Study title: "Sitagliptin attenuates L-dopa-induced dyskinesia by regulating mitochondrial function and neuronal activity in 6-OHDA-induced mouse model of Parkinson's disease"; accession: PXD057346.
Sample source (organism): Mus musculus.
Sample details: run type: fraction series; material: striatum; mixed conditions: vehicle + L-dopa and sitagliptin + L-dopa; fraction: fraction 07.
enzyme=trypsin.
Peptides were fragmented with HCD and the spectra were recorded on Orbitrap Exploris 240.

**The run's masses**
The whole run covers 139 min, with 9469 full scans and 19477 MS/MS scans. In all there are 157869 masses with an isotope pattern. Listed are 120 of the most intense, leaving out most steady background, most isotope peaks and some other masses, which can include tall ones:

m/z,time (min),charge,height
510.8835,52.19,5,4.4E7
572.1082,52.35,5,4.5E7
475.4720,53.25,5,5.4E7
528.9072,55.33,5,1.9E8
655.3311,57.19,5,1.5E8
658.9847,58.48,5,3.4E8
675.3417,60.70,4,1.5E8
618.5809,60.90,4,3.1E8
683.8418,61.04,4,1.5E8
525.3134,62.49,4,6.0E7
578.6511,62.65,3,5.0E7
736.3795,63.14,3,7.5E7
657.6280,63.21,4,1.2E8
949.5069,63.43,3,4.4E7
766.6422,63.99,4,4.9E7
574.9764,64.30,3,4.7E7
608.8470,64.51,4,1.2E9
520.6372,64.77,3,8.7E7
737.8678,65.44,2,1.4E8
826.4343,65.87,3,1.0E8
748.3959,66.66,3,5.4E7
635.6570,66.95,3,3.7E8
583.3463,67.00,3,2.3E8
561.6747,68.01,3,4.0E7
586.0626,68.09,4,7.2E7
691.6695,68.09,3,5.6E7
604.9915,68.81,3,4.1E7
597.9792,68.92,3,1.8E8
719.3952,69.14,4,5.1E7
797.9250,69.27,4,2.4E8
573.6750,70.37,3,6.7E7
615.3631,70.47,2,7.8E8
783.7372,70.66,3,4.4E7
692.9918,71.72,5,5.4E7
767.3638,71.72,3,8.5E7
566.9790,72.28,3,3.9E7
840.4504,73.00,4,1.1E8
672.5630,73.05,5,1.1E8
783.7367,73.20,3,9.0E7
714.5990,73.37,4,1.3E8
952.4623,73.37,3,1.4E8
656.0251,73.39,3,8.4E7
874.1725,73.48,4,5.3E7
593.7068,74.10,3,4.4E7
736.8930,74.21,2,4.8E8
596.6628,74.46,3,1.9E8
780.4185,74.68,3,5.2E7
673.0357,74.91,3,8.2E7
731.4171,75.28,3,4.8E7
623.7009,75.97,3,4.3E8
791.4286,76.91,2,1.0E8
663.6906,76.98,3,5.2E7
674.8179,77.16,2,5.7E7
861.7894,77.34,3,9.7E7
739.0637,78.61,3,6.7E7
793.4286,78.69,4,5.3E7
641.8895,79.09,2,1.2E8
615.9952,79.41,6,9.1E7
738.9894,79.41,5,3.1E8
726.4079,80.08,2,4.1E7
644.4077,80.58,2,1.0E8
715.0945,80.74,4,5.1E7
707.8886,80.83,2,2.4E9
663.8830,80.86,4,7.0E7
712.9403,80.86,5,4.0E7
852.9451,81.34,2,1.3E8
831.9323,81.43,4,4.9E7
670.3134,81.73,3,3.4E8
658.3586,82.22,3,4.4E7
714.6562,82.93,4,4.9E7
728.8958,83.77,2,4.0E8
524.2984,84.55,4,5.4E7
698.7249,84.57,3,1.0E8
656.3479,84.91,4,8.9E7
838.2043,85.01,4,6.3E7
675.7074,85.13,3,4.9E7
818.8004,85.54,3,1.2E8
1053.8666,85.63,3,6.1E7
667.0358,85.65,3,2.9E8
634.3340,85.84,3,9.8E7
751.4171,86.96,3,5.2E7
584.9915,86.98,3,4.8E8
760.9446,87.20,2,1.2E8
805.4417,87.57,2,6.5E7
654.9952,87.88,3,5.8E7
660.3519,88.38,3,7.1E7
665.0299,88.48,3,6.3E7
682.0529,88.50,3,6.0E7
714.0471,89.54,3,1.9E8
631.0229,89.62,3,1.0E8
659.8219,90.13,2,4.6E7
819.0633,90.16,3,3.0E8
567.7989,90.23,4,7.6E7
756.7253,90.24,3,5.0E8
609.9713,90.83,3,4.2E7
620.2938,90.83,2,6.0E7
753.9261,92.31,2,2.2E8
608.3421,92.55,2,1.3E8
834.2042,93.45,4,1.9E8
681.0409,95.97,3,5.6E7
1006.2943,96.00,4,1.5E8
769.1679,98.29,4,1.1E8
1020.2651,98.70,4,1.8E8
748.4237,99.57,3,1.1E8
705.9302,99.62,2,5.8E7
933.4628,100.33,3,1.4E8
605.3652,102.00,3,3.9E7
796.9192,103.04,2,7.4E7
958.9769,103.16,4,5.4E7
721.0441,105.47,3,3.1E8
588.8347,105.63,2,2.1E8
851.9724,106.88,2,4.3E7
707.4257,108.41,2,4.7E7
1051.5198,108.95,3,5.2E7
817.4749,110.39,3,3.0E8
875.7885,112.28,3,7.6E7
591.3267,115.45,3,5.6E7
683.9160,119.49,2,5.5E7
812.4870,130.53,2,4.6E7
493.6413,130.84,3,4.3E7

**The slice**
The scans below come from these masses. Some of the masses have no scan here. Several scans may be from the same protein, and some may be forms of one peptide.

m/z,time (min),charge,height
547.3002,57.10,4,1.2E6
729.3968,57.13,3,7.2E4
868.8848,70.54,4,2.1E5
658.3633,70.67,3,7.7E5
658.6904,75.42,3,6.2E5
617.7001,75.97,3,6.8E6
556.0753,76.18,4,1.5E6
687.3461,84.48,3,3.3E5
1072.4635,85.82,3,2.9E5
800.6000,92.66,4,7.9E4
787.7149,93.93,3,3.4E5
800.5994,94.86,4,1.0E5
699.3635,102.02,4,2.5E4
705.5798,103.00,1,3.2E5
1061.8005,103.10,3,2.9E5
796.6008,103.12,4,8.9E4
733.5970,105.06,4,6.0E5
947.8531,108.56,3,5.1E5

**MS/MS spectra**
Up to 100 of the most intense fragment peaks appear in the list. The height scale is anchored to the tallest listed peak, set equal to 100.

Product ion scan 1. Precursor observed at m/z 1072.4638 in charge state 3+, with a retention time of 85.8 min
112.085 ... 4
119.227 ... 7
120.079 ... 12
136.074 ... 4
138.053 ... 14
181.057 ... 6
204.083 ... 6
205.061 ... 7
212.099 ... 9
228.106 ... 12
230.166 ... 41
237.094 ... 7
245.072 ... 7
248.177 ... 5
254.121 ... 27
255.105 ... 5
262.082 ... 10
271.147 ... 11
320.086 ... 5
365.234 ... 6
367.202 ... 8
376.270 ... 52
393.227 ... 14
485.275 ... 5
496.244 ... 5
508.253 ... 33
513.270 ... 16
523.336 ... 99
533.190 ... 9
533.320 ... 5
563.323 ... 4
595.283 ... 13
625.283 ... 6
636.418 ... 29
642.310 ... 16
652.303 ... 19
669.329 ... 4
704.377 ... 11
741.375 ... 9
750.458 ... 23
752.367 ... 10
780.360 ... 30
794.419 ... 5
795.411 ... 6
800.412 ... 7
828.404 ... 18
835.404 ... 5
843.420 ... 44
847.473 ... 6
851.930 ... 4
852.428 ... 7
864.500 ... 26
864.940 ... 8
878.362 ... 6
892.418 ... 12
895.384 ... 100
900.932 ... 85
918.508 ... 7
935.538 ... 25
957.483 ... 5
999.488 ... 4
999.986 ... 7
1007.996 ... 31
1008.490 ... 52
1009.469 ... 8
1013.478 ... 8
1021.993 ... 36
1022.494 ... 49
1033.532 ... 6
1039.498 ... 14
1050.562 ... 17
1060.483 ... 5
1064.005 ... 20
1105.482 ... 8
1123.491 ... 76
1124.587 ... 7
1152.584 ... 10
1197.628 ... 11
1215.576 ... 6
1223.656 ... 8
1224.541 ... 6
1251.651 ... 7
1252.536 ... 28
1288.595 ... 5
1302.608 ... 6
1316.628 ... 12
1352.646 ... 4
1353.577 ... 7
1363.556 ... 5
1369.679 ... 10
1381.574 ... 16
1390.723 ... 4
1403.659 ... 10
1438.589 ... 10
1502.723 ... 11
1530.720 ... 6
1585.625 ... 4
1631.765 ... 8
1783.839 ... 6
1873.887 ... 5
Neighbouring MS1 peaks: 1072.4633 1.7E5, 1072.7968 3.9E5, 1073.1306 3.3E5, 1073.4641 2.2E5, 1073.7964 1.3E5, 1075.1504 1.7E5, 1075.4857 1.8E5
Peptide call: [+229.1629]-YDSGQDLDEEGM[+15.9949]NM[+15.9949]GDFDANNIFK[+229.1629]
Assignment confidence: 99%
From: DnaJ homolog subfamily C member 7 (Dnajc7, Q9QYI3)
Ion assignments: y_1 at 376.270, y_2 at 523.336, y_3 at 636.418, y_4 at 750.458, y_5 at 864.500, y_6 at 935.538, y_7 at 1050.562, y_8 at 1197.628, y_10 at 1369.679, b_1 at 393.227, b_2 at 508.253, b_3 at 595.283, b_4 at 652.303, b_5 at 780.360, b_6 at 895.384, b_8 at 1123.491, b_9 at 1252.536, b_10 at 1381.574, b_11 at 1438.589, b_12 at 1585.625, y_5-NH3 at 847.473, y_6-NH3 at 918.508, y_7-NH3 at 1033.532, y_10-NH3 at 1352.646, b_6-NH3 at 878.362, b_8-H2O at 1105.482, b_10-H2O at 1363.556, a_1 at 365.234, a_5 at 752.367, a_9 at 1224.541, a_10 at 1353.577, internal GM[+15.9949] at 205.061, internal DE at 245.072, internal M[+15.9949]N at 262.082, internal M[+15.9949]GD at 320.086, immonium F at 120.079, immonium Y at 136.074, cleaved tag at 230.166

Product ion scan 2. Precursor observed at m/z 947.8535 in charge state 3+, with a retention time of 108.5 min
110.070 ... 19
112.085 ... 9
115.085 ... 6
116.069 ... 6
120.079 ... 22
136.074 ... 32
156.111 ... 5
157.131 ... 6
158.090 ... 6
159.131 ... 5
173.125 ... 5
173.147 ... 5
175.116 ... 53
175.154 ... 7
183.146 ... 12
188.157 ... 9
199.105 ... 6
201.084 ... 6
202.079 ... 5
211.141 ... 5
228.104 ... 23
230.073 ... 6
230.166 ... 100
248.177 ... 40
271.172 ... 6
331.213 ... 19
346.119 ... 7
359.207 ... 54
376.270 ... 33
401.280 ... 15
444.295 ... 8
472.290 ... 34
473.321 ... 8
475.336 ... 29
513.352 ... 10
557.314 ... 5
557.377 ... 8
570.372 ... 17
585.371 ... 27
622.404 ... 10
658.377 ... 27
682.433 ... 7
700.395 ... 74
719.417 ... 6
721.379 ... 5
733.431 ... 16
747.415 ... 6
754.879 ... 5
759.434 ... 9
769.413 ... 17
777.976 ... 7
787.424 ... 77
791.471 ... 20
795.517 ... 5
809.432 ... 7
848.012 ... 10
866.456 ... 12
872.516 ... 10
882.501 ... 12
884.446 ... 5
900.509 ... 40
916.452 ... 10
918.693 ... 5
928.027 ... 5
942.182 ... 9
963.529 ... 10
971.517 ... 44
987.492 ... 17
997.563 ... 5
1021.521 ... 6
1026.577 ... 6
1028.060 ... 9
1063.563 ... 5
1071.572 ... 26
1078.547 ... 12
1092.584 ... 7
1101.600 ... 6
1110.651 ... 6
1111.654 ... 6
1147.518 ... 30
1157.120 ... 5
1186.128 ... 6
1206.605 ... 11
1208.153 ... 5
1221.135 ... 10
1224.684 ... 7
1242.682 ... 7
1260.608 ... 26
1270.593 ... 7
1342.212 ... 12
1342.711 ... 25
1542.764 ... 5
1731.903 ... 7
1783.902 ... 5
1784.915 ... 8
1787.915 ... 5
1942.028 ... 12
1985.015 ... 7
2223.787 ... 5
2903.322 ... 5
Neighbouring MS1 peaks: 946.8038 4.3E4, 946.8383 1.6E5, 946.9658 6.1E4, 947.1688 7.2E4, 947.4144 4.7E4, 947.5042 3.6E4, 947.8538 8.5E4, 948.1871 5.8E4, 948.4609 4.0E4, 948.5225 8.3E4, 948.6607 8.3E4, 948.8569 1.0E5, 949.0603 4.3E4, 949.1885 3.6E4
Peptide call: [+229.1629]-ELLDSLPLNK[+229.1629]LC[+57.0215]AEEQELLR
Assignment confidence: 99%
From: Cell division cycle protein 16 homolog (Cdc16, Q8R349)
Ion assignments: y_1 at 175.116, y_3 at 401.280, y_5 at 658.377, y_7 at 916.452, y_8 at 987.492, y_9 at 1147.518, y_10 at 1260.608, y_11(2+) at 809.432, y_12 at 1731.903, y_12(2+) at 866.456, y_14 at 1942.028, y_14(2+) at 971.517, y_15(2+) at 1028.060, y_16(2+) at 1071.572, b_1 at 359.207, b_2 at 472.290, b_3 at 585.371, b_4 at 700.395, b_5 at 787.424, b_6 at 900.509, b_7 at 997.563, b_8 at 1110.651, b_9 at 1224.684, b_10(2+) at 791.471, b_11(2+) at 848.012, b_12(2+) at 928.027, b_15(2+) at 1092.584, b_17(2+) at 1221.135, y_1-NH3 at 158.090, y_2-NH3 at 271.172, y_6-H2O at 769.413, b_6-H2O at 882.501, a_1 at 331.213, a_2 at 444.295, a_3 at 557.377, a_5 at 759.434, a_6 at 872.516, prec-NH3(3+) at 942.182, internal LP-CO at 183.146, internal AE at 201.084, internal LP at 211.141, internal PLNK[+229.1629] at 682.433, internal PLNK[+229.1629]L at 795.517, immonium R-NH3 at 112.085, cleaved tag at 230.166, b_8 iso1 at 1111.654

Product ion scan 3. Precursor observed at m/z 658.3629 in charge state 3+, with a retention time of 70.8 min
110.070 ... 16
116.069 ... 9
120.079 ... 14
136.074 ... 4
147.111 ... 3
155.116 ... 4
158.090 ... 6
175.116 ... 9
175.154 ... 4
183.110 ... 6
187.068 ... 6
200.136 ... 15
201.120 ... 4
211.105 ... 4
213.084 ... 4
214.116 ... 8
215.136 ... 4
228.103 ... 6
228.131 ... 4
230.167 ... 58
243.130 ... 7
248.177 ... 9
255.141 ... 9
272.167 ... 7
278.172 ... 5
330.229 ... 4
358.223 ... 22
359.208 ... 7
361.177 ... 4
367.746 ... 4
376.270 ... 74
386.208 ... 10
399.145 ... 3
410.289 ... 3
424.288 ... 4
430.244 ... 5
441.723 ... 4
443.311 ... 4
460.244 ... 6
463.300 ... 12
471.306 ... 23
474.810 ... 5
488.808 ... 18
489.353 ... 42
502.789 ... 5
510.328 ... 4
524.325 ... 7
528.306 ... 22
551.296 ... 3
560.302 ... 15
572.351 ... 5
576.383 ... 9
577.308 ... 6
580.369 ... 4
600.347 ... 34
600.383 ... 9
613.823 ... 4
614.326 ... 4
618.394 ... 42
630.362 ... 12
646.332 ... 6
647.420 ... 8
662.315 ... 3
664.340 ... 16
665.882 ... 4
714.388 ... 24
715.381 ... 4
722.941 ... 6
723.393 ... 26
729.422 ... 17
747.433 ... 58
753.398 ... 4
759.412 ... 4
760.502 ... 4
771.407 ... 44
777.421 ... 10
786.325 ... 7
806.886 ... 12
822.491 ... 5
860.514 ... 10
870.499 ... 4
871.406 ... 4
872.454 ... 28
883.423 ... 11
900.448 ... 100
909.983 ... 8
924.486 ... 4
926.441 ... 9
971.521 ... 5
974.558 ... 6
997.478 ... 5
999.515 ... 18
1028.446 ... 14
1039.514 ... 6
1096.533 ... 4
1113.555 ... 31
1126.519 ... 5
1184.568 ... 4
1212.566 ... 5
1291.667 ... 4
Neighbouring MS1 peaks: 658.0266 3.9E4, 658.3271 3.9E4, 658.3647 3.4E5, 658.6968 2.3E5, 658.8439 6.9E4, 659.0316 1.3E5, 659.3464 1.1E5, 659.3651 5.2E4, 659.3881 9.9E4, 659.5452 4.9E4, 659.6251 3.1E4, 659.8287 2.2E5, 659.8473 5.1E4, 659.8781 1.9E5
Peptide call: [+229.1629]-QLENGEVNIEELK[+229.1629]
Assignment confidence: 99%
From: Dual specificity calcium/calmodulin-dependent 3',5'-cyclic nucleotide phosphodiesterase 1B (Pde1b, Q01065)
Ion assignments: y_1 at 376.270, y_2 at 489.353, y_3 at 618.394, y_4 at 747.433, y_5 at 860.514, y_6 at 974.558, b_1 at 358.223, b_2 at 471.306, b_3 at 600.347, b_4 at 714.388, b_5 at 771.407, b_6 at 900.448, b_7 at 999.515, b_8 at 1113.555, y_3-H2O at 600.383, y_4-H2O at 729.422, y_7-H2O(2+) at 528.306, b_5-H2O at 753.398, b_6-NH3 at 883.423, b_8-NH3 at 1096.533, a_1 at 330.229, a_2 at 443.311, a_3 at 572.351, a_6 at 872.454, a_7 at 971.521, internal GE at 187.068, internal NI-CO at 200.136, internal VN at 214.116, internal LE-CO at 215.136, internal NI at 228.131, internal LE at 243.130, cleaved tag at 230.167

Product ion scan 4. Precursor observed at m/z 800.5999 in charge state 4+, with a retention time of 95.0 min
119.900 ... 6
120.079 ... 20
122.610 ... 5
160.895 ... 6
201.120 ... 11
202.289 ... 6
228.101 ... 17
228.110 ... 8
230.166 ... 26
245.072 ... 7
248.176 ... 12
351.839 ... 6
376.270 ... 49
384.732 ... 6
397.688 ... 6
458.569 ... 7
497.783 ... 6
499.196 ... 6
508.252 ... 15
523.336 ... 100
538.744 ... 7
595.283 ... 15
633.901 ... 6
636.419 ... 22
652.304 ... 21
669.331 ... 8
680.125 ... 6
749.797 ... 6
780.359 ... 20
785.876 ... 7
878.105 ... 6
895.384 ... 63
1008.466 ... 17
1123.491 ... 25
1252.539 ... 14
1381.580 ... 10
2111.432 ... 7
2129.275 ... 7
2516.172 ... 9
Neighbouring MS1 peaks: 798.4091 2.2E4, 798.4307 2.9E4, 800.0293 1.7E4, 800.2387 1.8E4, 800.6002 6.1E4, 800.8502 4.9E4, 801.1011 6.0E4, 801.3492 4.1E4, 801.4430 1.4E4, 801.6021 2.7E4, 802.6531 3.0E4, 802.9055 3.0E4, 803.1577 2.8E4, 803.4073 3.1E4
Peptide call: [+229.1629]-YDSGQDLDEEGM[+15.9949]NMGDFDANNIFK[+229.1629]
Assignment confidence: 50%
Close rivals: [+229.1629]-YDSGQDLDEEGMNM[+15.9949]GDFDANNIFK[+229.1629] 50%
From: DnaJ homolog subfamily C member 7 (Dnajc7, Q9QYI3)
Ion assignments for the first candidate: y_1 at 376.270, y_2 at 523.336, y_3 at 636.419, b_2 at 508.252, b_3 at 595.283, b_4 at 652.304, b_5 at 780.359, b_6 at 895.384, b_7 at 1008.466, b_8 at 1123.491, b_9 at 1252.539, b_10 at 1381.580, internal DE at 245.072, immonium F at 120.079, cleaved tag at 230.166

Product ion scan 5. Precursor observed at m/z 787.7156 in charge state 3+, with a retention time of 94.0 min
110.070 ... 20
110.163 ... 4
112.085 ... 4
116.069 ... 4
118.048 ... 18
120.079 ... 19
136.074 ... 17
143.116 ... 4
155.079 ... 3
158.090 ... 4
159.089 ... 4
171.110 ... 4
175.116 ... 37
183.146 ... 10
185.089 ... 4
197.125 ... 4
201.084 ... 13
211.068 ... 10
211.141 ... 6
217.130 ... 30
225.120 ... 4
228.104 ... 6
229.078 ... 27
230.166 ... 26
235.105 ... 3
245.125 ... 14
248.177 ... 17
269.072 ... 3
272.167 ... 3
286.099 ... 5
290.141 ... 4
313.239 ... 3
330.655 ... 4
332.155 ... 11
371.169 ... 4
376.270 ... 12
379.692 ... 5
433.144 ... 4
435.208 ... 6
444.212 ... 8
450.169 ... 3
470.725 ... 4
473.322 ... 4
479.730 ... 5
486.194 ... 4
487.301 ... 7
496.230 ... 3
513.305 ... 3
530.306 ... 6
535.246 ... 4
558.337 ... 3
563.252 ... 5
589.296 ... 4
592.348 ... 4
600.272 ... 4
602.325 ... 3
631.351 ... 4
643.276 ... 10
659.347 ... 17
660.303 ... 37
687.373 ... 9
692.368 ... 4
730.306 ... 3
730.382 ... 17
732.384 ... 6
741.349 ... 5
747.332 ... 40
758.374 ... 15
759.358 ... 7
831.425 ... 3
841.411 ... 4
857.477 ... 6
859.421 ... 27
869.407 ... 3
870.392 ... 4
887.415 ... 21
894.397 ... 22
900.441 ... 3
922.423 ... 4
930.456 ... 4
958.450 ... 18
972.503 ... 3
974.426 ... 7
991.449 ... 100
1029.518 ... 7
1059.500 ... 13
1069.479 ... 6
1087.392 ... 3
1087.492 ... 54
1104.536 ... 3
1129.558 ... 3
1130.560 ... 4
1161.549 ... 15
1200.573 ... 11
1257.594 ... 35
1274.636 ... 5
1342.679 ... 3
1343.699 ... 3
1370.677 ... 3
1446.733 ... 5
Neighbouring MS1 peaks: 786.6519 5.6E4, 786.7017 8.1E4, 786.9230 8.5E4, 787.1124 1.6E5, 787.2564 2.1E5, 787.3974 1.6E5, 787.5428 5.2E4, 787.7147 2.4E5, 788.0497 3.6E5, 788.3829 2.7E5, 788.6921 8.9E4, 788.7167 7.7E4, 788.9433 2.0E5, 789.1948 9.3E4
Peptide call: [+229.1629]-QGDK[+100.0160]EAELGLPFSPLC[+57.0215]DR
Assignment confidence: 90%
From: Dual specificity calcium/calmodulin-dependent 3',5'-cyclic nucleotide phosphodiesterase 1B (Pde1b, Q01065) (or a close relative)
Ion assignments: y_1 at 175.116, y_2 at 290.141, y_3 at 450.169, y_4 at 563.252, y_5 at 660.303, y_5(2+) at 330.655, y_6 at 747.332, y_7 at 894.397, y_8 at 991.449, y_8(2+) at 496.230, y_9 at 1104.536, y_10 at 1161.549, y_11 at 1274.636, b_4 at 758.374, b_4(2+) at 379.692, b_5 at 887.415, b_5(2+) at 444.212, b_6 at 958.450, b_6(2+) at 479.730, b_7 at 1087.492, b_8 at 1200.573, b_9 at 1257.594, b_10 at 1370.677, y_1-NH3 at 158.090, y_3-NH3 at 433.144, y_5-NH3 at 643.276, y_6-NH3 at 730.306, y_8-NH3 at 974.426, b_4-NH3 at 741.349, b_5-H2O at 869.407, b_5-NH3 at 870.392, b_5-H2O(2+) at 435.208, b_6-H2O(2+) at 470.725, b_7-H2O at 1069.479, b_7-H2O(2+) at 535.246, a_4 at 730.382, a_5 at 859.421, a_6 at 930.456, a_7 at 1059.500, a_10 at 1342.679, internal LG-CO at 143.116, internal LG at 171.110, internal LP-CO at 183.146, internal SP at 185.089, internal EA at 201.084, internal LP at 211.141, internal PF-CO at 217.130, internal FS at 235.105, internal PF at 245.125, internal PFS at 332.155, internal PLC[+57.0215] at 371.169, internal PLC[+57.0215]D at 486.194, immonium R-NH3 at 112.085, immonium F at 120.079, cleaved tag at 230.166

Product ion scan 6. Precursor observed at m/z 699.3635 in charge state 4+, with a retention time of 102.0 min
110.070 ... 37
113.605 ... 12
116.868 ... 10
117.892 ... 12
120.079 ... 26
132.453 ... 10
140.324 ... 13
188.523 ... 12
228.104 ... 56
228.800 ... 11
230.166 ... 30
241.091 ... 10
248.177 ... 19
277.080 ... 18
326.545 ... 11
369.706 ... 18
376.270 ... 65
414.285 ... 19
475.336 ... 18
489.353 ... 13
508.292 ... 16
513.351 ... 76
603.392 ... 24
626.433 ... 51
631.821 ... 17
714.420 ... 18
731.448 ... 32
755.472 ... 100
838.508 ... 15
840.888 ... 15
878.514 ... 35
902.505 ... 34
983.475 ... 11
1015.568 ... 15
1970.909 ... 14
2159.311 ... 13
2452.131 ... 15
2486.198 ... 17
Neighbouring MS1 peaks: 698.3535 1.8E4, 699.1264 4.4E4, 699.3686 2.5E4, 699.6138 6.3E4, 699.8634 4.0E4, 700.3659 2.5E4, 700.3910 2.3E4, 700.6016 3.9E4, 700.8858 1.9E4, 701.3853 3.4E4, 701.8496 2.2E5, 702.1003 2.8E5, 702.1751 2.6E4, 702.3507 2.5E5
Peptide call: [+229.1629]-ALVIEM[+15.9949]VLATDMSC[+57.0215]HFQQVK[+229.1629]
Assignment confidence: 99%
From: Dual specificity calcium/calmodulin-dependent 3',5'-cyclic nucleotide phosphodiesterase 1B (Pde1b, Q01065)
Ion assignments: y_1 at 376.270, y_2 at 475.336, y_3 at 603.392, y_4 at 731.448, y_5 at 878.514, y_6 at 1015.568, y_6(2+) at 508.292, y_8(2+) at 631.821, y_12(2+) at 840.888, b_2 at 414.285, b_3 at 513.351, b_4 at 626.433, b_5 at 755.472, b_6 at 902.505, y_4-NH3 at 714.420, b_6-CH4SO at 838.508, internal EM[+15.9949] at 277.080, immonium H at 110.070, immonium F at 120.079, cleaved tag at 230.166

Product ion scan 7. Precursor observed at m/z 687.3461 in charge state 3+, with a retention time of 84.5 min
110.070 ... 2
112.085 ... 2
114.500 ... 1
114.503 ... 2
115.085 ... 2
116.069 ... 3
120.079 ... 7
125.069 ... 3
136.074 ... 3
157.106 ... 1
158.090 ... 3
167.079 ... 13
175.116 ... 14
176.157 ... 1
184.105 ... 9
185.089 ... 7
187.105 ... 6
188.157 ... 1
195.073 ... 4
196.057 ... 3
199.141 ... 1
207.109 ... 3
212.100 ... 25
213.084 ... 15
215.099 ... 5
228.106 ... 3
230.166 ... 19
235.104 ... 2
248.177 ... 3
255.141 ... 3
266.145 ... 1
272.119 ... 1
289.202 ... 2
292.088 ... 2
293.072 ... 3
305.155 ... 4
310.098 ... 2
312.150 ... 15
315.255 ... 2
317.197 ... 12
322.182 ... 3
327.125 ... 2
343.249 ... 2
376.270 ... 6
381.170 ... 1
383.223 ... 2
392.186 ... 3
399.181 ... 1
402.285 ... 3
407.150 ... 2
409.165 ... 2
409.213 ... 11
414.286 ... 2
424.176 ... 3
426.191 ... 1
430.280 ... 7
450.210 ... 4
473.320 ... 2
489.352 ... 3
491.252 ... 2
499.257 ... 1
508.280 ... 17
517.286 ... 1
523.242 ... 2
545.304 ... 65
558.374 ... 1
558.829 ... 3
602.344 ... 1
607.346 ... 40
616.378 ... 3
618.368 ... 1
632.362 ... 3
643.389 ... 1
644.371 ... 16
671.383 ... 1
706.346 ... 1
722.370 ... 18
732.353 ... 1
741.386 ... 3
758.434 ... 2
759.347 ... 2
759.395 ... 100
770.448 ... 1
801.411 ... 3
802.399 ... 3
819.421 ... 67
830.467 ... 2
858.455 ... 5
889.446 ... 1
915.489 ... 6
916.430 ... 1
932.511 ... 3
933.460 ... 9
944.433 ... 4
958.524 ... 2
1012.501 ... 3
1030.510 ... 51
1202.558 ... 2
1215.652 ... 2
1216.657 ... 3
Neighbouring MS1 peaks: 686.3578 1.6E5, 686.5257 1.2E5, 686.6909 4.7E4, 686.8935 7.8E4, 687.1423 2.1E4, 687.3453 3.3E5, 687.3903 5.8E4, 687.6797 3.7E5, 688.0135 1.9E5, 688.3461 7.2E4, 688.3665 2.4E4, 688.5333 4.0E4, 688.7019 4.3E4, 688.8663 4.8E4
Peptide call: [+229.1629]-SLDVDVGDPNPDVVSFR
Assignment confidence: 99%
From: Dual specificity calcium/calmodulin-dependent 3',5'-cyclic nucleotide phosphodiesterase 1B (Pde1b, Q01065)
Ion assignments: y_1 at 175.116, y_2 at 322.182, y_3 at 409.213, y_4 at 508.280, y_5 at 607.346, y_6 at 722.370, y_7 at 819.421, y_8 at 933.460, y_11 at 1202.558, b_1 at 317.197, b_2 at 430.280, b_3 at 545.304, b_4 at 644.371, b_5 at 759.395, b_6 at 858.455, b_7 at 915.489, b_8 at 1030.510, y_1-H2O at 157.106, y_1-NH3 at 158.090, y_2-NH3 at 305.155, y_3-NH3 at 392.186, y_4-NH3 at 491.252, y_7-H2O at 801.411, y_7-NH3 at 802.399, y_8-NH3 at 916.430, b_5-H2O at 741.386, b_8-H2O at 1012.501, a_1 at 289.202, a_2 at 402.285, a_4 at 616.378, a_6 at 830.467, internal PN-CO at 184.105, internal DP-CO at 185.089, internal VS at 187.105, internal VV at 199.141, internal SF-CO at 207.109, internal PN at 212.100, internal DP at 213.084, internal DV at 215.099, internal SF at 235.104, internal DVG at 272.119, internal PDV at 312.150, internal DPN at 327.125, internal DPNP at 424.176, internal NPDV at 426.191, internal PNPDV at 523.242, immonium R-NH3 at 112.085, immonium F at 120.079, cleaved tag at 230.166

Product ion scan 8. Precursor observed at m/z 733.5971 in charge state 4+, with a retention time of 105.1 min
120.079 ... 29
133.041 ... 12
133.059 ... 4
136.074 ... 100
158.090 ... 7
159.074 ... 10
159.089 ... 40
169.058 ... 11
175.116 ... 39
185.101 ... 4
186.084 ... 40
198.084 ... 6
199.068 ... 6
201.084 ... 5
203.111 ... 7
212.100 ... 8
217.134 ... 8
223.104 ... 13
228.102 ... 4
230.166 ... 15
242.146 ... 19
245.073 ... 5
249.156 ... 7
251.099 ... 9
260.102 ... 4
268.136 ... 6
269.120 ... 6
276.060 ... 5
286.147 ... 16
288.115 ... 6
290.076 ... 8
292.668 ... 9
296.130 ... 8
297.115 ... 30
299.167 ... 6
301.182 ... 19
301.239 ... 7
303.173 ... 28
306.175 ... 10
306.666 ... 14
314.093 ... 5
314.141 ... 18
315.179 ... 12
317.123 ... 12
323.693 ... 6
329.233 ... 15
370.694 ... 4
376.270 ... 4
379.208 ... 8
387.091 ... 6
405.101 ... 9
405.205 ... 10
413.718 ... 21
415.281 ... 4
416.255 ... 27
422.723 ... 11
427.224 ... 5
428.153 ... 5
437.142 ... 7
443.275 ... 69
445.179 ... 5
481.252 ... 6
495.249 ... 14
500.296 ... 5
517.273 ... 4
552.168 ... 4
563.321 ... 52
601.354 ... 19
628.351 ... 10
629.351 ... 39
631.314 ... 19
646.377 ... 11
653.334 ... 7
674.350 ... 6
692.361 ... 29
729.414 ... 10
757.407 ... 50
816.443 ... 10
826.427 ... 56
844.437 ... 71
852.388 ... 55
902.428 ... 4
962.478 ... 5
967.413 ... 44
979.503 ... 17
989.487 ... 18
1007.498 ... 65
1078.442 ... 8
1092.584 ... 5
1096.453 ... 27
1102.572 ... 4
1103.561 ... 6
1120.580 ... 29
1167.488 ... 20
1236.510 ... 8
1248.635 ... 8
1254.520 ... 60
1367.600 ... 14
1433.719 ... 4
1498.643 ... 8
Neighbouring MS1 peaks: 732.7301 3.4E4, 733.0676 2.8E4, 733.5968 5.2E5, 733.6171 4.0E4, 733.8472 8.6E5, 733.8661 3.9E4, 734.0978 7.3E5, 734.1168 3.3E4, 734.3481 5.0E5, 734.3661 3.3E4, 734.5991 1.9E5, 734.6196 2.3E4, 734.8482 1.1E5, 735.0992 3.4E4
Peptide call: [+229.1629]-VNWQSYLQGQMISAEDC[+57.0215]EFIQR
Assignment confidence: 99%
From: V-type proton ATPase subunit H (Atp6v1h, Q8BVE3)
Ion assignments: y_1 at 175.116, y_2 at 303.173, y_3 at 416.255, y_4 at 563.321, y_5 at 692.361, y_6 at 852.388, y_7 at 967.413, y_8 at 1096.453, y_9 at 1167.488, y_10 at 1254.520, y_11 at 1367.600, y_12 at 1498.643, b_1 at 329.233, b_2 at 443.275, b_3 at 629.351, b_4 at 757.407, b_5 at 844.437, b_6 at 1007.498, b_7 at 1120.580, b_8 at 1248.635, b_10 at 1433.719, y_1-NH3 at 158.090, y_2-NH3 at 286.147, y_5-H2O at 674.350, y_8-H2O at 1078.442, y_10-H2O at 1236.510, b_5-H2O at 826.427, b_6-H2O at 989.487, b_7-H2O at 1102.572, b_7-NH3 at 1103.561, a_1 at 301.239, a_2 at 415.281, a_3 at 601.354, a_4 at 729.414, a_5 at 816.443, a_6 at 979.503, a_7 at 1092.584, internal SA at 159.074, internal QG at 186.084, internal AE at 201.084, internal SY-CO at 223.104, internal LQ at 242.146, internal ED at 245.073, internal SY at 251.099, internal QM at 260.102, internal DC[+57.0215] at 276.060, internal SAE at 288.115, internal C[+57.0215]E at 290.076, internal LQG at 299.167, internal QGQ at 314.141, internal GQM at 317.123, internal EDC[+57.0215]-H2O at 387.091, internal EDC[+57.0215] at 405.101, internal YLQ at 405.205, internal LQGQ at 427.224, internal C[+57.0215]EF at 437.142, internal QGQM at 445.179, internal DC[+57.0215]EF at 552.168, immonium F at 120.079, immonium C(cam) at 133.041, immonium Y at 136.074, immonium W at 159.089, cleaved tag at 230.166

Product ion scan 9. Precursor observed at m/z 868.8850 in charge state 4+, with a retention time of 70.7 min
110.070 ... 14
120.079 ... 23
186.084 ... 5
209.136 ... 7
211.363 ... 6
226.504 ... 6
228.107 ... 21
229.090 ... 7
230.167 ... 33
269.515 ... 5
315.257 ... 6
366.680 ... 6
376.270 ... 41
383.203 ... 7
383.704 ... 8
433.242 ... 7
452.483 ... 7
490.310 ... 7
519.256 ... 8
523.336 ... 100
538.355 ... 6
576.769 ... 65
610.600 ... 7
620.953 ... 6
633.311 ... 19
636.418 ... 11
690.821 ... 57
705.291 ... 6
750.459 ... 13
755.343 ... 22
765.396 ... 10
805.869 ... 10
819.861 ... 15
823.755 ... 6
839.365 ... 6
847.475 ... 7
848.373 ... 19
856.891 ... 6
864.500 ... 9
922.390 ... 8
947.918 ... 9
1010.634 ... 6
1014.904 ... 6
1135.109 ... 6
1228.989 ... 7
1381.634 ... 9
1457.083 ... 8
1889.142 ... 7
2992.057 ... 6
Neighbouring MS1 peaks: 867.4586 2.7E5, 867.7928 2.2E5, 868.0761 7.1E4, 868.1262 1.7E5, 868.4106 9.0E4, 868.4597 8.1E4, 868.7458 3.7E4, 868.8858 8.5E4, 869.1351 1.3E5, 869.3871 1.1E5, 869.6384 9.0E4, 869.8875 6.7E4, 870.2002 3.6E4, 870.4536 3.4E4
Compared with scan 1, the neutral mass is about 257.14 Da heavier. The peaks in common include scan 1's y_1, y_2, y_3, y_4 and y_5. Moved by the same mass: that scan's b_2 to 765.396 (b_4 here).
Peptide call: [+229.1629]-TRYDSGQDLDEEGM[+15.9949]NM[+15.9949]GDFDANNIFK[+229.1629]
Assignment confidence: 99%
From: DnaJ homolog subfamily C member 7 (Dnajc7, Q9QYI3)
Ion assignments: y_1 at 376.270, y_2 at 523.336, y_3 at 636.418, y_4 at 750.459, y_5 at 864.500, b_4 at 765.396, b_4(2+) at 383.203, b_7(2+) at 519.256, b_8(2+) at 576.769, b_9(2+) at 633.311, b_10(2+) at 690.821, b_11(2+) at 755.343, b_12(2+) at 819.861, b_13(2+) at 848.373, y_5-NH3 at 847.475, b_13-H2O(2+) at 839.365, internal GQ at 186.084, internal NN at 229.090, immonium F at 120.079, cleaved tag at 230.167

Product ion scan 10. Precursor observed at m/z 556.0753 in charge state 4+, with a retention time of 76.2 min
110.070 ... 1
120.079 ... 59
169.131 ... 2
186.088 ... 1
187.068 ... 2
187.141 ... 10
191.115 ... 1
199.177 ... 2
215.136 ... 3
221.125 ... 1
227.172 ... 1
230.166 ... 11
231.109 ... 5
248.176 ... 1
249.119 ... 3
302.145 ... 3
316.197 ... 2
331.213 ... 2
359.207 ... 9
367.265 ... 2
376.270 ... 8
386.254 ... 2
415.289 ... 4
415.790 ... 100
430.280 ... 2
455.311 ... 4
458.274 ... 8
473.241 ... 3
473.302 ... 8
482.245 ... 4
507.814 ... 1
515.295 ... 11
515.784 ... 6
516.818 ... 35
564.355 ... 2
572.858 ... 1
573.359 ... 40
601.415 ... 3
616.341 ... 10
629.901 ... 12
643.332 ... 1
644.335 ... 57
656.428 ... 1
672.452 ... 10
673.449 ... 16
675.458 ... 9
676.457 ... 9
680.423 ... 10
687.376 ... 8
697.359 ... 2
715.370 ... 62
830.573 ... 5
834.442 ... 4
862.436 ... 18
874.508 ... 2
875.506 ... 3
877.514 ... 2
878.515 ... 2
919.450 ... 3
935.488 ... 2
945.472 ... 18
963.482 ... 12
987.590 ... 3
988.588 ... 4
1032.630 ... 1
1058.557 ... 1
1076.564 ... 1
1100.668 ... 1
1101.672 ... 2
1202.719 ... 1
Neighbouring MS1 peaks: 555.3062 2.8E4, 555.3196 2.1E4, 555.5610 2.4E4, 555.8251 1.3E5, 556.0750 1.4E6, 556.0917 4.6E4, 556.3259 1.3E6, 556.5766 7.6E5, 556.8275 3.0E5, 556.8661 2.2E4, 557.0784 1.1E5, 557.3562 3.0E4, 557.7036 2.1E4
Peptide call: [+229.1629]-EVGEAFTILSDPK[+229.1629]K[+229.1629]
Assignment confidence: 99%
From: DnaJ homolog subfamily C member 7 (Dnajc7, Q9QYI3)
Ion assignments: y_1 at 376.270, y_2(2+) at 367.265, y_3 at 830.573, y_3(2+) at 415.790, y_4(2+) at 473.302, y_5 at 1032.630, y_5(2+) at 516.818, y_6(2+) at 573.359, y_7(2+) at 629.901, y_8(2+) at 680.423, b_1 at 359.207, b_2 at 458.274, b_3 at 515.295, b_4 at 644.335, b_5 at 715.370, b_6 at 862.436, b_7 at 963.482, b_8 at 1076.564, y_5-H2O(2+) at 507.814, y_6-H2O(2+) at 564.355, b_5-H2O at 697.359, b_7-H2O at 945.472, b_8-H2O at 1058.557, a_1 at 331.213, a_2 at 430.280, a_4 at 616.341, a_5 at 687.376, a_6 at 834.442, a_7 at 935.488, internal GE at 187.068, internal TI-CO at 187.141, internal IL-CO at 199.177, internal TI at 215.136, internal FT-CO at 221.125, internal IL at 227.172, internal FT-H2O at 231.109, internal FT at 249.119, internal PK[+229.1629] at 455.311, immonium F at 120.079, cleaved tag at 230.166

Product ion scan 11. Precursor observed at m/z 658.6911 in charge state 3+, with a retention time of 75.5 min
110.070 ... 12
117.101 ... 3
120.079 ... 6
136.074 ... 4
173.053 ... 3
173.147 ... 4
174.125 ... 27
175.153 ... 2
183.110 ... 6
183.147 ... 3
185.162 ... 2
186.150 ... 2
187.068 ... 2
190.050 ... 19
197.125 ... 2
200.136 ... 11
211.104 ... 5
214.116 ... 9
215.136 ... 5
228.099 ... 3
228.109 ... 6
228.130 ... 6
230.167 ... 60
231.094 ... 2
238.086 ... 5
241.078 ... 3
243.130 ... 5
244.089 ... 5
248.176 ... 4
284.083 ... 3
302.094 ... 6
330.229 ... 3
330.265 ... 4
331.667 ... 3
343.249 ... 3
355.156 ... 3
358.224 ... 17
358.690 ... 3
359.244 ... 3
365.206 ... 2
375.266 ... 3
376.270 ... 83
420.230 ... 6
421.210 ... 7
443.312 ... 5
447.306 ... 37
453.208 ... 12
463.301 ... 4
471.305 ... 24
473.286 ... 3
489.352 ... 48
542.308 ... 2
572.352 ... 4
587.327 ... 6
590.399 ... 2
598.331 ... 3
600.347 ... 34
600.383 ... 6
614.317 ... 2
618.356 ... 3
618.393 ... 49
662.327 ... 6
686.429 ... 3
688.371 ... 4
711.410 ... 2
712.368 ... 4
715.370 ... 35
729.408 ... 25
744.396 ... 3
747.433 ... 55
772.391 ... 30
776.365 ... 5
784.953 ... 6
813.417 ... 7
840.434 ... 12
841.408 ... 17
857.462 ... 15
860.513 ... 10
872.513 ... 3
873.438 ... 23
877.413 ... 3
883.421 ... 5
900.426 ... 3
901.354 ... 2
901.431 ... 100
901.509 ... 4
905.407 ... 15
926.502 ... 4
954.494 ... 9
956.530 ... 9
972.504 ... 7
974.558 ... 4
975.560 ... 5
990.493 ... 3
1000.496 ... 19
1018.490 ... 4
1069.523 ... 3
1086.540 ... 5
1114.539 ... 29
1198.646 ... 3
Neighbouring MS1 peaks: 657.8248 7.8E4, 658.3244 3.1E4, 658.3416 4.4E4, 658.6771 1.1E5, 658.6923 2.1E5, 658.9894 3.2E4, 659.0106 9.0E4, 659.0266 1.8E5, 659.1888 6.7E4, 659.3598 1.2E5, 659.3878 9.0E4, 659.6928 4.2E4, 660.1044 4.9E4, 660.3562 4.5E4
Against scan 3, the neutral mass is about 0.98 Da heavier. Recurring here: scan 3's b_2, b_3, y_1, y_2, y_3, y_4, y_5 and y_6. Moved by the same mass: that scan's b_4 to 715.370, b_5 to 772.391, b_6 to 901.431, b_7 to 1000.496, b_8 to 1114.539.
Peptide call: [+229.1629]-QLEN[+0.9840]GEVNIEELK[+229.1629]
Assignment confidence: 99%
From: Dual specificity calcium/calmodulin-dependent 3',5'-cyclic nucleotide phosphodiesterase 1B (Pde1b, Q01065)
Ion assignments: y_1 at 376.270, y_2 at 489.352, y_3 at 618.393, y_4 at 747.433, y_5 at 860.513, y_6 at 974.558, b_1 at 358.224, b_2 at 471.305, b_3 at 600.347, b_4 at 715.370, b_5 at 772.391, b_6 at 901.431, b_7 at 1000.496, b_8 at 1114.539, y_1-NH3 at 359.244, y_3-H2O at 600.383, b_6-H2O at 883.421, a_1 at 330.229, a_2 at 443.312, a_3 at 572.352, a_5 at 744.396, a_6 at 873.438, a_7 at 972.504, a_8 at 1086.540, internal N[+0.9840]G at 173.053, internal GE at 187.068, internal NI-CO at 200.136, internal VN at 214.116, internal LE-CO at 215.136, internal NI at 228.130, internal LE at 243.130, internal EN[+0.9840]G-H2O at 284.083, internal EN[+0.9840]G at 302.094, cleaved tag at 230.167

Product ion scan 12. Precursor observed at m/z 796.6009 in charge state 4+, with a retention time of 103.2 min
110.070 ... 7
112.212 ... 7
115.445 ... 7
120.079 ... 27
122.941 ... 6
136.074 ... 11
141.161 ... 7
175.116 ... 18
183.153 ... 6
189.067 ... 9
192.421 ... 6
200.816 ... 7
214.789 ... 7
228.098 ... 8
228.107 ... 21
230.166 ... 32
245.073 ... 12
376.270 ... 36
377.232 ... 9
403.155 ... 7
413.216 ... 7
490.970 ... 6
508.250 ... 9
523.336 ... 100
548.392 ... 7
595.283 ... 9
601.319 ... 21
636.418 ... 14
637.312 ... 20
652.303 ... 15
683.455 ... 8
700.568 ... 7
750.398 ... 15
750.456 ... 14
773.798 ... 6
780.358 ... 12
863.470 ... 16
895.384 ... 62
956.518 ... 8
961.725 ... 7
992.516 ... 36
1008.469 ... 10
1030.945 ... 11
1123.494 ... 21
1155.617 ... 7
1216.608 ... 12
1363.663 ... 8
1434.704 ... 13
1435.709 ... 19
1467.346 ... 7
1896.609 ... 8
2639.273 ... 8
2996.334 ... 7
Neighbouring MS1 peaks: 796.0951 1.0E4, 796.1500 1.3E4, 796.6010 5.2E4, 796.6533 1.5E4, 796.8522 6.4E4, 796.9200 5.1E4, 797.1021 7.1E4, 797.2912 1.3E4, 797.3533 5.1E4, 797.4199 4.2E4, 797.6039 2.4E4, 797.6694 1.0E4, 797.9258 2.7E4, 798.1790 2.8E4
Relative to scan 1, this peptide measures about 32.00 Da lighter. Recurring here: that scan's b_4, b_5, b_6, b_8, y_1, y_2, y_3 and y_4.
Peptide call: [+229.1629]-YDSGQDLDEEGMNMGDFDANNIFK[+229.1629]
Assignment confidence: 90%
From: DnaJ homolog subfamily C member 7 (Dnajc7, Q9QYI3)
Ion assignments: y_1 at 376.270, y_2 at 523.336, y_3 at 636.418, y_4 at 750.456, y_16(2+) at 1030.945, b_2 at 508.250, b_3 at 595.283, b_4 at 652.303, b_5 at 780.358, b_6 at 895.384, b_7 at 1008.469, b_8 at 1123.494, internal GM at 189.067, internal DE at 245.073, immonium F at 120.079, immonium Y at 136.074, cleaved tag at 230.166
Further peaks fit a co-eluting peptide: [+229.1629]-FMELLEPLSER (2+, m/z 796.92): y_1 at 175.116, y_5 at 601.319, b_3 at 637.312, b_4 at 750.398, b_5 at 863.470, b_6 at 992.516, y_10 at 1216.608

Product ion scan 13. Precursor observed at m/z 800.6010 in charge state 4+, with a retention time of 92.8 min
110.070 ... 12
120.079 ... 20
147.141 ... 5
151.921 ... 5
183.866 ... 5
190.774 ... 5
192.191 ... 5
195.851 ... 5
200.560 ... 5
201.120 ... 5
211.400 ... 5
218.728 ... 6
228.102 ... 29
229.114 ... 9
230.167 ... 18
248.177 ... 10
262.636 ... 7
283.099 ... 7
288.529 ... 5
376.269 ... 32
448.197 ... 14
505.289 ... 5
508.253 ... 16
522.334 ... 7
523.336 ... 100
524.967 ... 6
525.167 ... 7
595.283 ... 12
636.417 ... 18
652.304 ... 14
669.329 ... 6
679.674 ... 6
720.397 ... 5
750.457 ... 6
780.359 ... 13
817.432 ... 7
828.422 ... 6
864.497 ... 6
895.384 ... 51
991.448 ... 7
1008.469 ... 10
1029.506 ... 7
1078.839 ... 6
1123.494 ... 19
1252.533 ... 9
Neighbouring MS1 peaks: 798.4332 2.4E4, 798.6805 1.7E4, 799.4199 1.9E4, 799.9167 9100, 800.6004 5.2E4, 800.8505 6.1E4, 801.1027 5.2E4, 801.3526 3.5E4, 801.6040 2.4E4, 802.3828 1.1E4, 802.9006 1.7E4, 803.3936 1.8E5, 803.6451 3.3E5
Peptide call: [+229.1629]-YDSGQDLDEEGM[+15.9949]NMGDFDANNIFK[+229.1629]
Assignment confidence: 50%
Close rivals: [+229.1629]-YDSGQDLDEEGMNM[+15.9949]GDFDANNIFK[+229.1629] 50%
From: DnaJ homolog subfamily C member 7 (Dnajc7, Q9QYI3)
Ion assignments for the first candidate: y_1 at 376.269, y_2 at 523.336, y_3 at 636.417, y_4 at 750.457, y_5 at 864.497, b_2 at 508.253, b_3 at 595.283, b_4 at 652.304, b_5 at 780.359, b_6 at 895.384, b_7 at 1008.469, b_8 at 1123.494, b_9 at 1252.533, b_7-NH3 at 991.448, internal DL-CO at 201.120, internal DL at 229.114, immonium F at 120.079, cleaved tag at 230.167

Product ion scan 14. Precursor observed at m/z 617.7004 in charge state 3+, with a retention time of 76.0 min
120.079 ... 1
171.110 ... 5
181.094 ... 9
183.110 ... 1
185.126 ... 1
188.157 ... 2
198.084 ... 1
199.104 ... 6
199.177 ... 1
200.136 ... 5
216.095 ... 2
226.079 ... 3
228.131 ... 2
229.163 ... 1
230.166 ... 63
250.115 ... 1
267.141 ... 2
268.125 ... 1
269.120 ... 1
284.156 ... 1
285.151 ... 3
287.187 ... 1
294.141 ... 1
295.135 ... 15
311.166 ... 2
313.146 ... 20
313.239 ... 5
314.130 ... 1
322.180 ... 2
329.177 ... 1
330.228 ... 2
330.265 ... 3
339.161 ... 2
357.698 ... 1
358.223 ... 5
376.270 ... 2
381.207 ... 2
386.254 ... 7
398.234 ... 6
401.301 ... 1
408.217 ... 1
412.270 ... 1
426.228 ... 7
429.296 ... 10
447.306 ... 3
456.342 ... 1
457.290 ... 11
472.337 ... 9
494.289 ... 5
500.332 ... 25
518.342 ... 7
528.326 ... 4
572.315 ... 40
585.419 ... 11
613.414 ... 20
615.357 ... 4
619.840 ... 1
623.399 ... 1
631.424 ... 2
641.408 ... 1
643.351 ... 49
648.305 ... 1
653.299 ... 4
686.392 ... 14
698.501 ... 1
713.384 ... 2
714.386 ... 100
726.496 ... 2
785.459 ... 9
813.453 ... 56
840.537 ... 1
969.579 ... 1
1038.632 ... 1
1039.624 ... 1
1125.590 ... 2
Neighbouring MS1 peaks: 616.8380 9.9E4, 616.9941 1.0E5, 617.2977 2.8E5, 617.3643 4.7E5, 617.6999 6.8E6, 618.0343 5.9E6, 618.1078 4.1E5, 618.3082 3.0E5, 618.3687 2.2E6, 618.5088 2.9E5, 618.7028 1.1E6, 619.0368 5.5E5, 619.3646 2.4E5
Peptide call: no confident match

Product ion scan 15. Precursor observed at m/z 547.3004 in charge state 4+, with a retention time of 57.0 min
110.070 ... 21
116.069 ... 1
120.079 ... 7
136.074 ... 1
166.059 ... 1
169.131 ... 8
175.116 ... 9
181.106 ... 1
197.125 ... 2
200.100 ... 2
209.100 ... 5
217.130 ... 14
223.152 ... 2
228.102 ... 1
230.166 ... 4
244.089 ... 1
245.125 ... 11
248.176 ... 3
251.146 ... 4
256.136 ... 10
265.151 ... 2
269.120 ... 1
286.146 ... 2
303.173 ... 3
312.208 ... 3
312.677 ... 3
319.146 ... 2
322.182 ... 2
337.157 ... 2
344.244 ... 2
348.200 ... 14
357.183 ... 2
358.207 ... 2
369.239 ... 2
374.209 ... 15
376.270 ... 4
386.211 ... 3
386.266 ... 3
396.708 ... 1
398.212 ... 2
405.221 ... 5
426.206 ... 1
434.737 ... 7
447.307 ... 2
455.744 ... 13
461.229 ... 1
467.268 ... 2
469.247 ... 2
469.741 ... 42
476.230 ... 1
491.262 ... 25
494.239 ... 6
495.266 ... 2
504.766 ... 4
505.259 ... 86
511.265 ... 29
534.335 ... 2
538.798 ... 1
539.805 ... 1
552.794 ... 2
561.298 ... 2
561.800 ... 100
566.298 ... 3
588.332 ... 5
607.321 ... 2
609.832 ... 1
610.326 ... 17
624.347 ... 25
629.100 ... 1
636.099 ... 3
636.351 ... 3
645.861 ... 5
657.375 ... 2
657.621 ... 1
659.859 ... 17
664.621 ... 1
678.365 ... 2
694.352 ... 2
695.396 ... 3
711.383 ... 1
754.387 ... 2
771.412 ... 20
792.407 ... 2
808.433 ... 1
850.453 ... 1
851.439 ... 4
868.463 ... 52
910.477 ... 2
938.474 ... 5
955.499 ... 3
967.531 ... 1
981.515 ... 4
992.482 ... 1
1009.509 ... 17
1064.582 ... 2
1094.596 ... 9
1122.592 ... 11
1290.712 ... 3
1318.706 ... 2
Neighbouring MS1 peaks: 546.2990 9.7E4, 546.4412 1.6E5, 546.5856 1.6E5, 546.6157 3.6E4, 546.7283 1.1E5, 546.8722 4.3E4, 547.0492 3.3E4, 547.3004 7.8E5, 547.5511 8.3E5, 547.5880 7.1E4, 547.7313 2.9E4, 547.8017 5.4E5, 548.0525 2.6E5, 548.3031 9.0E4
Peptide call: [+229.1629]-RPPDNEALPVPFLHAQR
Assignment confidence: 99%
From: GPI-anchor transamidase component PIGT (Pigt, Q8BXQ2)
Ion assignments: y_1 at 175.116, y_2 at 303.173, y_3 at 374.209, y_4 at 511.265, y_4(2+) at 256.136, y_5 at 624.347, y_5(2+) at 312.677, y_6 at 771.412, y_6(2+) at 386.211, y_7 at 868.463, y_7(2+) at 434.737, y_8 at 967.531, y_9 at 1064.582, b_1 at 386.266, b_4 at 695.396, b_4(2+) at 348.200, b_5(2+) at 405.221, b_6 at 938.474, b_6(2+) at 469.741, b_7 at 1009.509, b_7(2+) at 505.259, b_8 at 1122.592, b_8(2+) at 561.800, b_9(2+) at 610.326, b_10 at 1318.706, b_10(2+) at 659.859, y_2-NH3 at 286.146, y_3-NH3 at 357.183, y_4-NH3 at 494.239, y_5-NH3 at 607.321, y_6-NH3 at 754.387, y_7-NH3 at 851.439, b_4-NH3 at 678.365, b_5-NH3 at 792.407, b_5-NH3(2+) at 396.708, b_6-NH3(2+) at 461.229, b_7-NH3 at 992.482, b_8-H2O(2+) at 552.794, a_6 at 910.477, a_7 at 981.515, a_8 at 1094.596, a_10 at 1290.712, internal PV-CO at 169.131, internal HA-CO at 181.106, internal PV at 197.125, internal AQ at 200.100, internal HA at 209.100, internal PF-CO at 217.130, internal LH-CO at 223.152, internal NE at 244.089, internal PF at 245.125, internal LH at 251.146, internal LHA at 322.182, internal HAQ at 337.157, internal PFL at 358.207, internal FLH at 398.212, internal FLHA at 469.247, internal PFLH at 495.266, internal PFLHA at 566.298, internal PFLHAQ at 694.352, immonium H at 110.070, immonium F at 120.079, cleaved tag at 230.166

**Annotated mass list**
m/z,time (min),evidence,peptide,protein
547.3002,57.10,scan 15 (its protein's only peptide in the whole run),[+229.1629]-RPPDNEALPVPFLHAQR,Pigt (rests on one peptide)
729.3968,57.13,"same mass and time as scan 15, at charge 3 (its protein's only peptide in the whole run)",[+229.1629]-RPPDNEALPVPFLHAQR,Pigt (rests on one peptide)
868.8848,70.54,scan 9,[+229.1629]-TRYDSGQDLDEEGM[+15.9949]NM[+15.9949]GDFDANNIFK[+229.1629],Dnajc7
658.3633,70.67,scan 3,[+229.1629]-QLENGEVNIEELK[+229.1629],Pde1b
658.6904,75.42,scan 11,[+229.1629]-QLEN[+0.9840]GEVNIEELK[+229.1629],Pde1b
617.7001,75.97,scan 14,no label,-
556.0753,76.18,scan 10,[+229.1629]-EVGEAFTILSDPK[+229.1629]K[+229.1629],Dnajc7
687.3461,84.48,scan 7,[+229.1629]-SLDVDVGDPNPDVVSFR,Pde1b
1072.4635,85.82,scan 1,[+229.1629]-YDSGQDLDEEGM[+15.9949]NM[+15.9949]GDFDANNIFK[+229.1629],Dnajc7
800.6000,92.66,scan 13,[+229.1629]-YDSGQDLDEEGM[+15.9949]NMGDFDANNIFK[+229.1629] (site uncertain),Dnajc7
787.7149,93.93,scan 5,[+229.1629]-QGDK[+100.0160]EAELGLPFSPLC[+57.0215]DR,Pde1b (or a close relative)
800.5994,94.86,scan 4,[+229.1629]-YDSGQDLDEEGM[+15.9949]NMGDFDANNIFK[+229.1629] (site uncertain),Dnajc7
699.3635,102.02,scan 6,[+229.1629]-ALVIEM[+15.9949]VLATDMSC[+57.0215]HFQQVK[+229.1629],Pde1b
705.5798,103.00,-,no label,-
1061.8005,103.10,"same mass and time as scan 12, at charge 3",[+229.1629]-YDSGQDLDEEGMNMGDFDANNIFK[+229.1629],Dnajc7
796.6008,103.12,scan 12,[+229.1629]-YDSGQDLDEEGMNMGDFDANNIFK[+229.1629],Dnajc7
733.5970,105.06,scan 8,[+229.1629]-VNWQSYLQGQMISAEDC[+57.0215]EFIQR,Atp6v1h
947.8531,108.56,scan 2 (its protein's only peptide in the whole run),[+229.1629]-ELLDSLPLNK[+229.1629]LC[+57.0215]AEEQELLR,Cdc16 (rests on one peptide)

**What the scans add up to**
- Scans 1, 4, 9, 10, 12 and 13: 3 peptides of DnaJ homolog subfamily C member 7 (Dnajc7, Q9QYI3). These scans cover residues 430-443 and 445-470 of its 494 residues.
- Scans 3, 5, 6, 7 and 11: 4 peptides of Dual specificity calcium/calmodulin-dependent 3',5'-cyclic nucleotide phosphodiesterase 1B (Pde1b, Q01065). These scans cover residues 44-56, 324-343, 394-411 and 465-481 of its 535 residues. 1 of the peptides could also come from a close relative.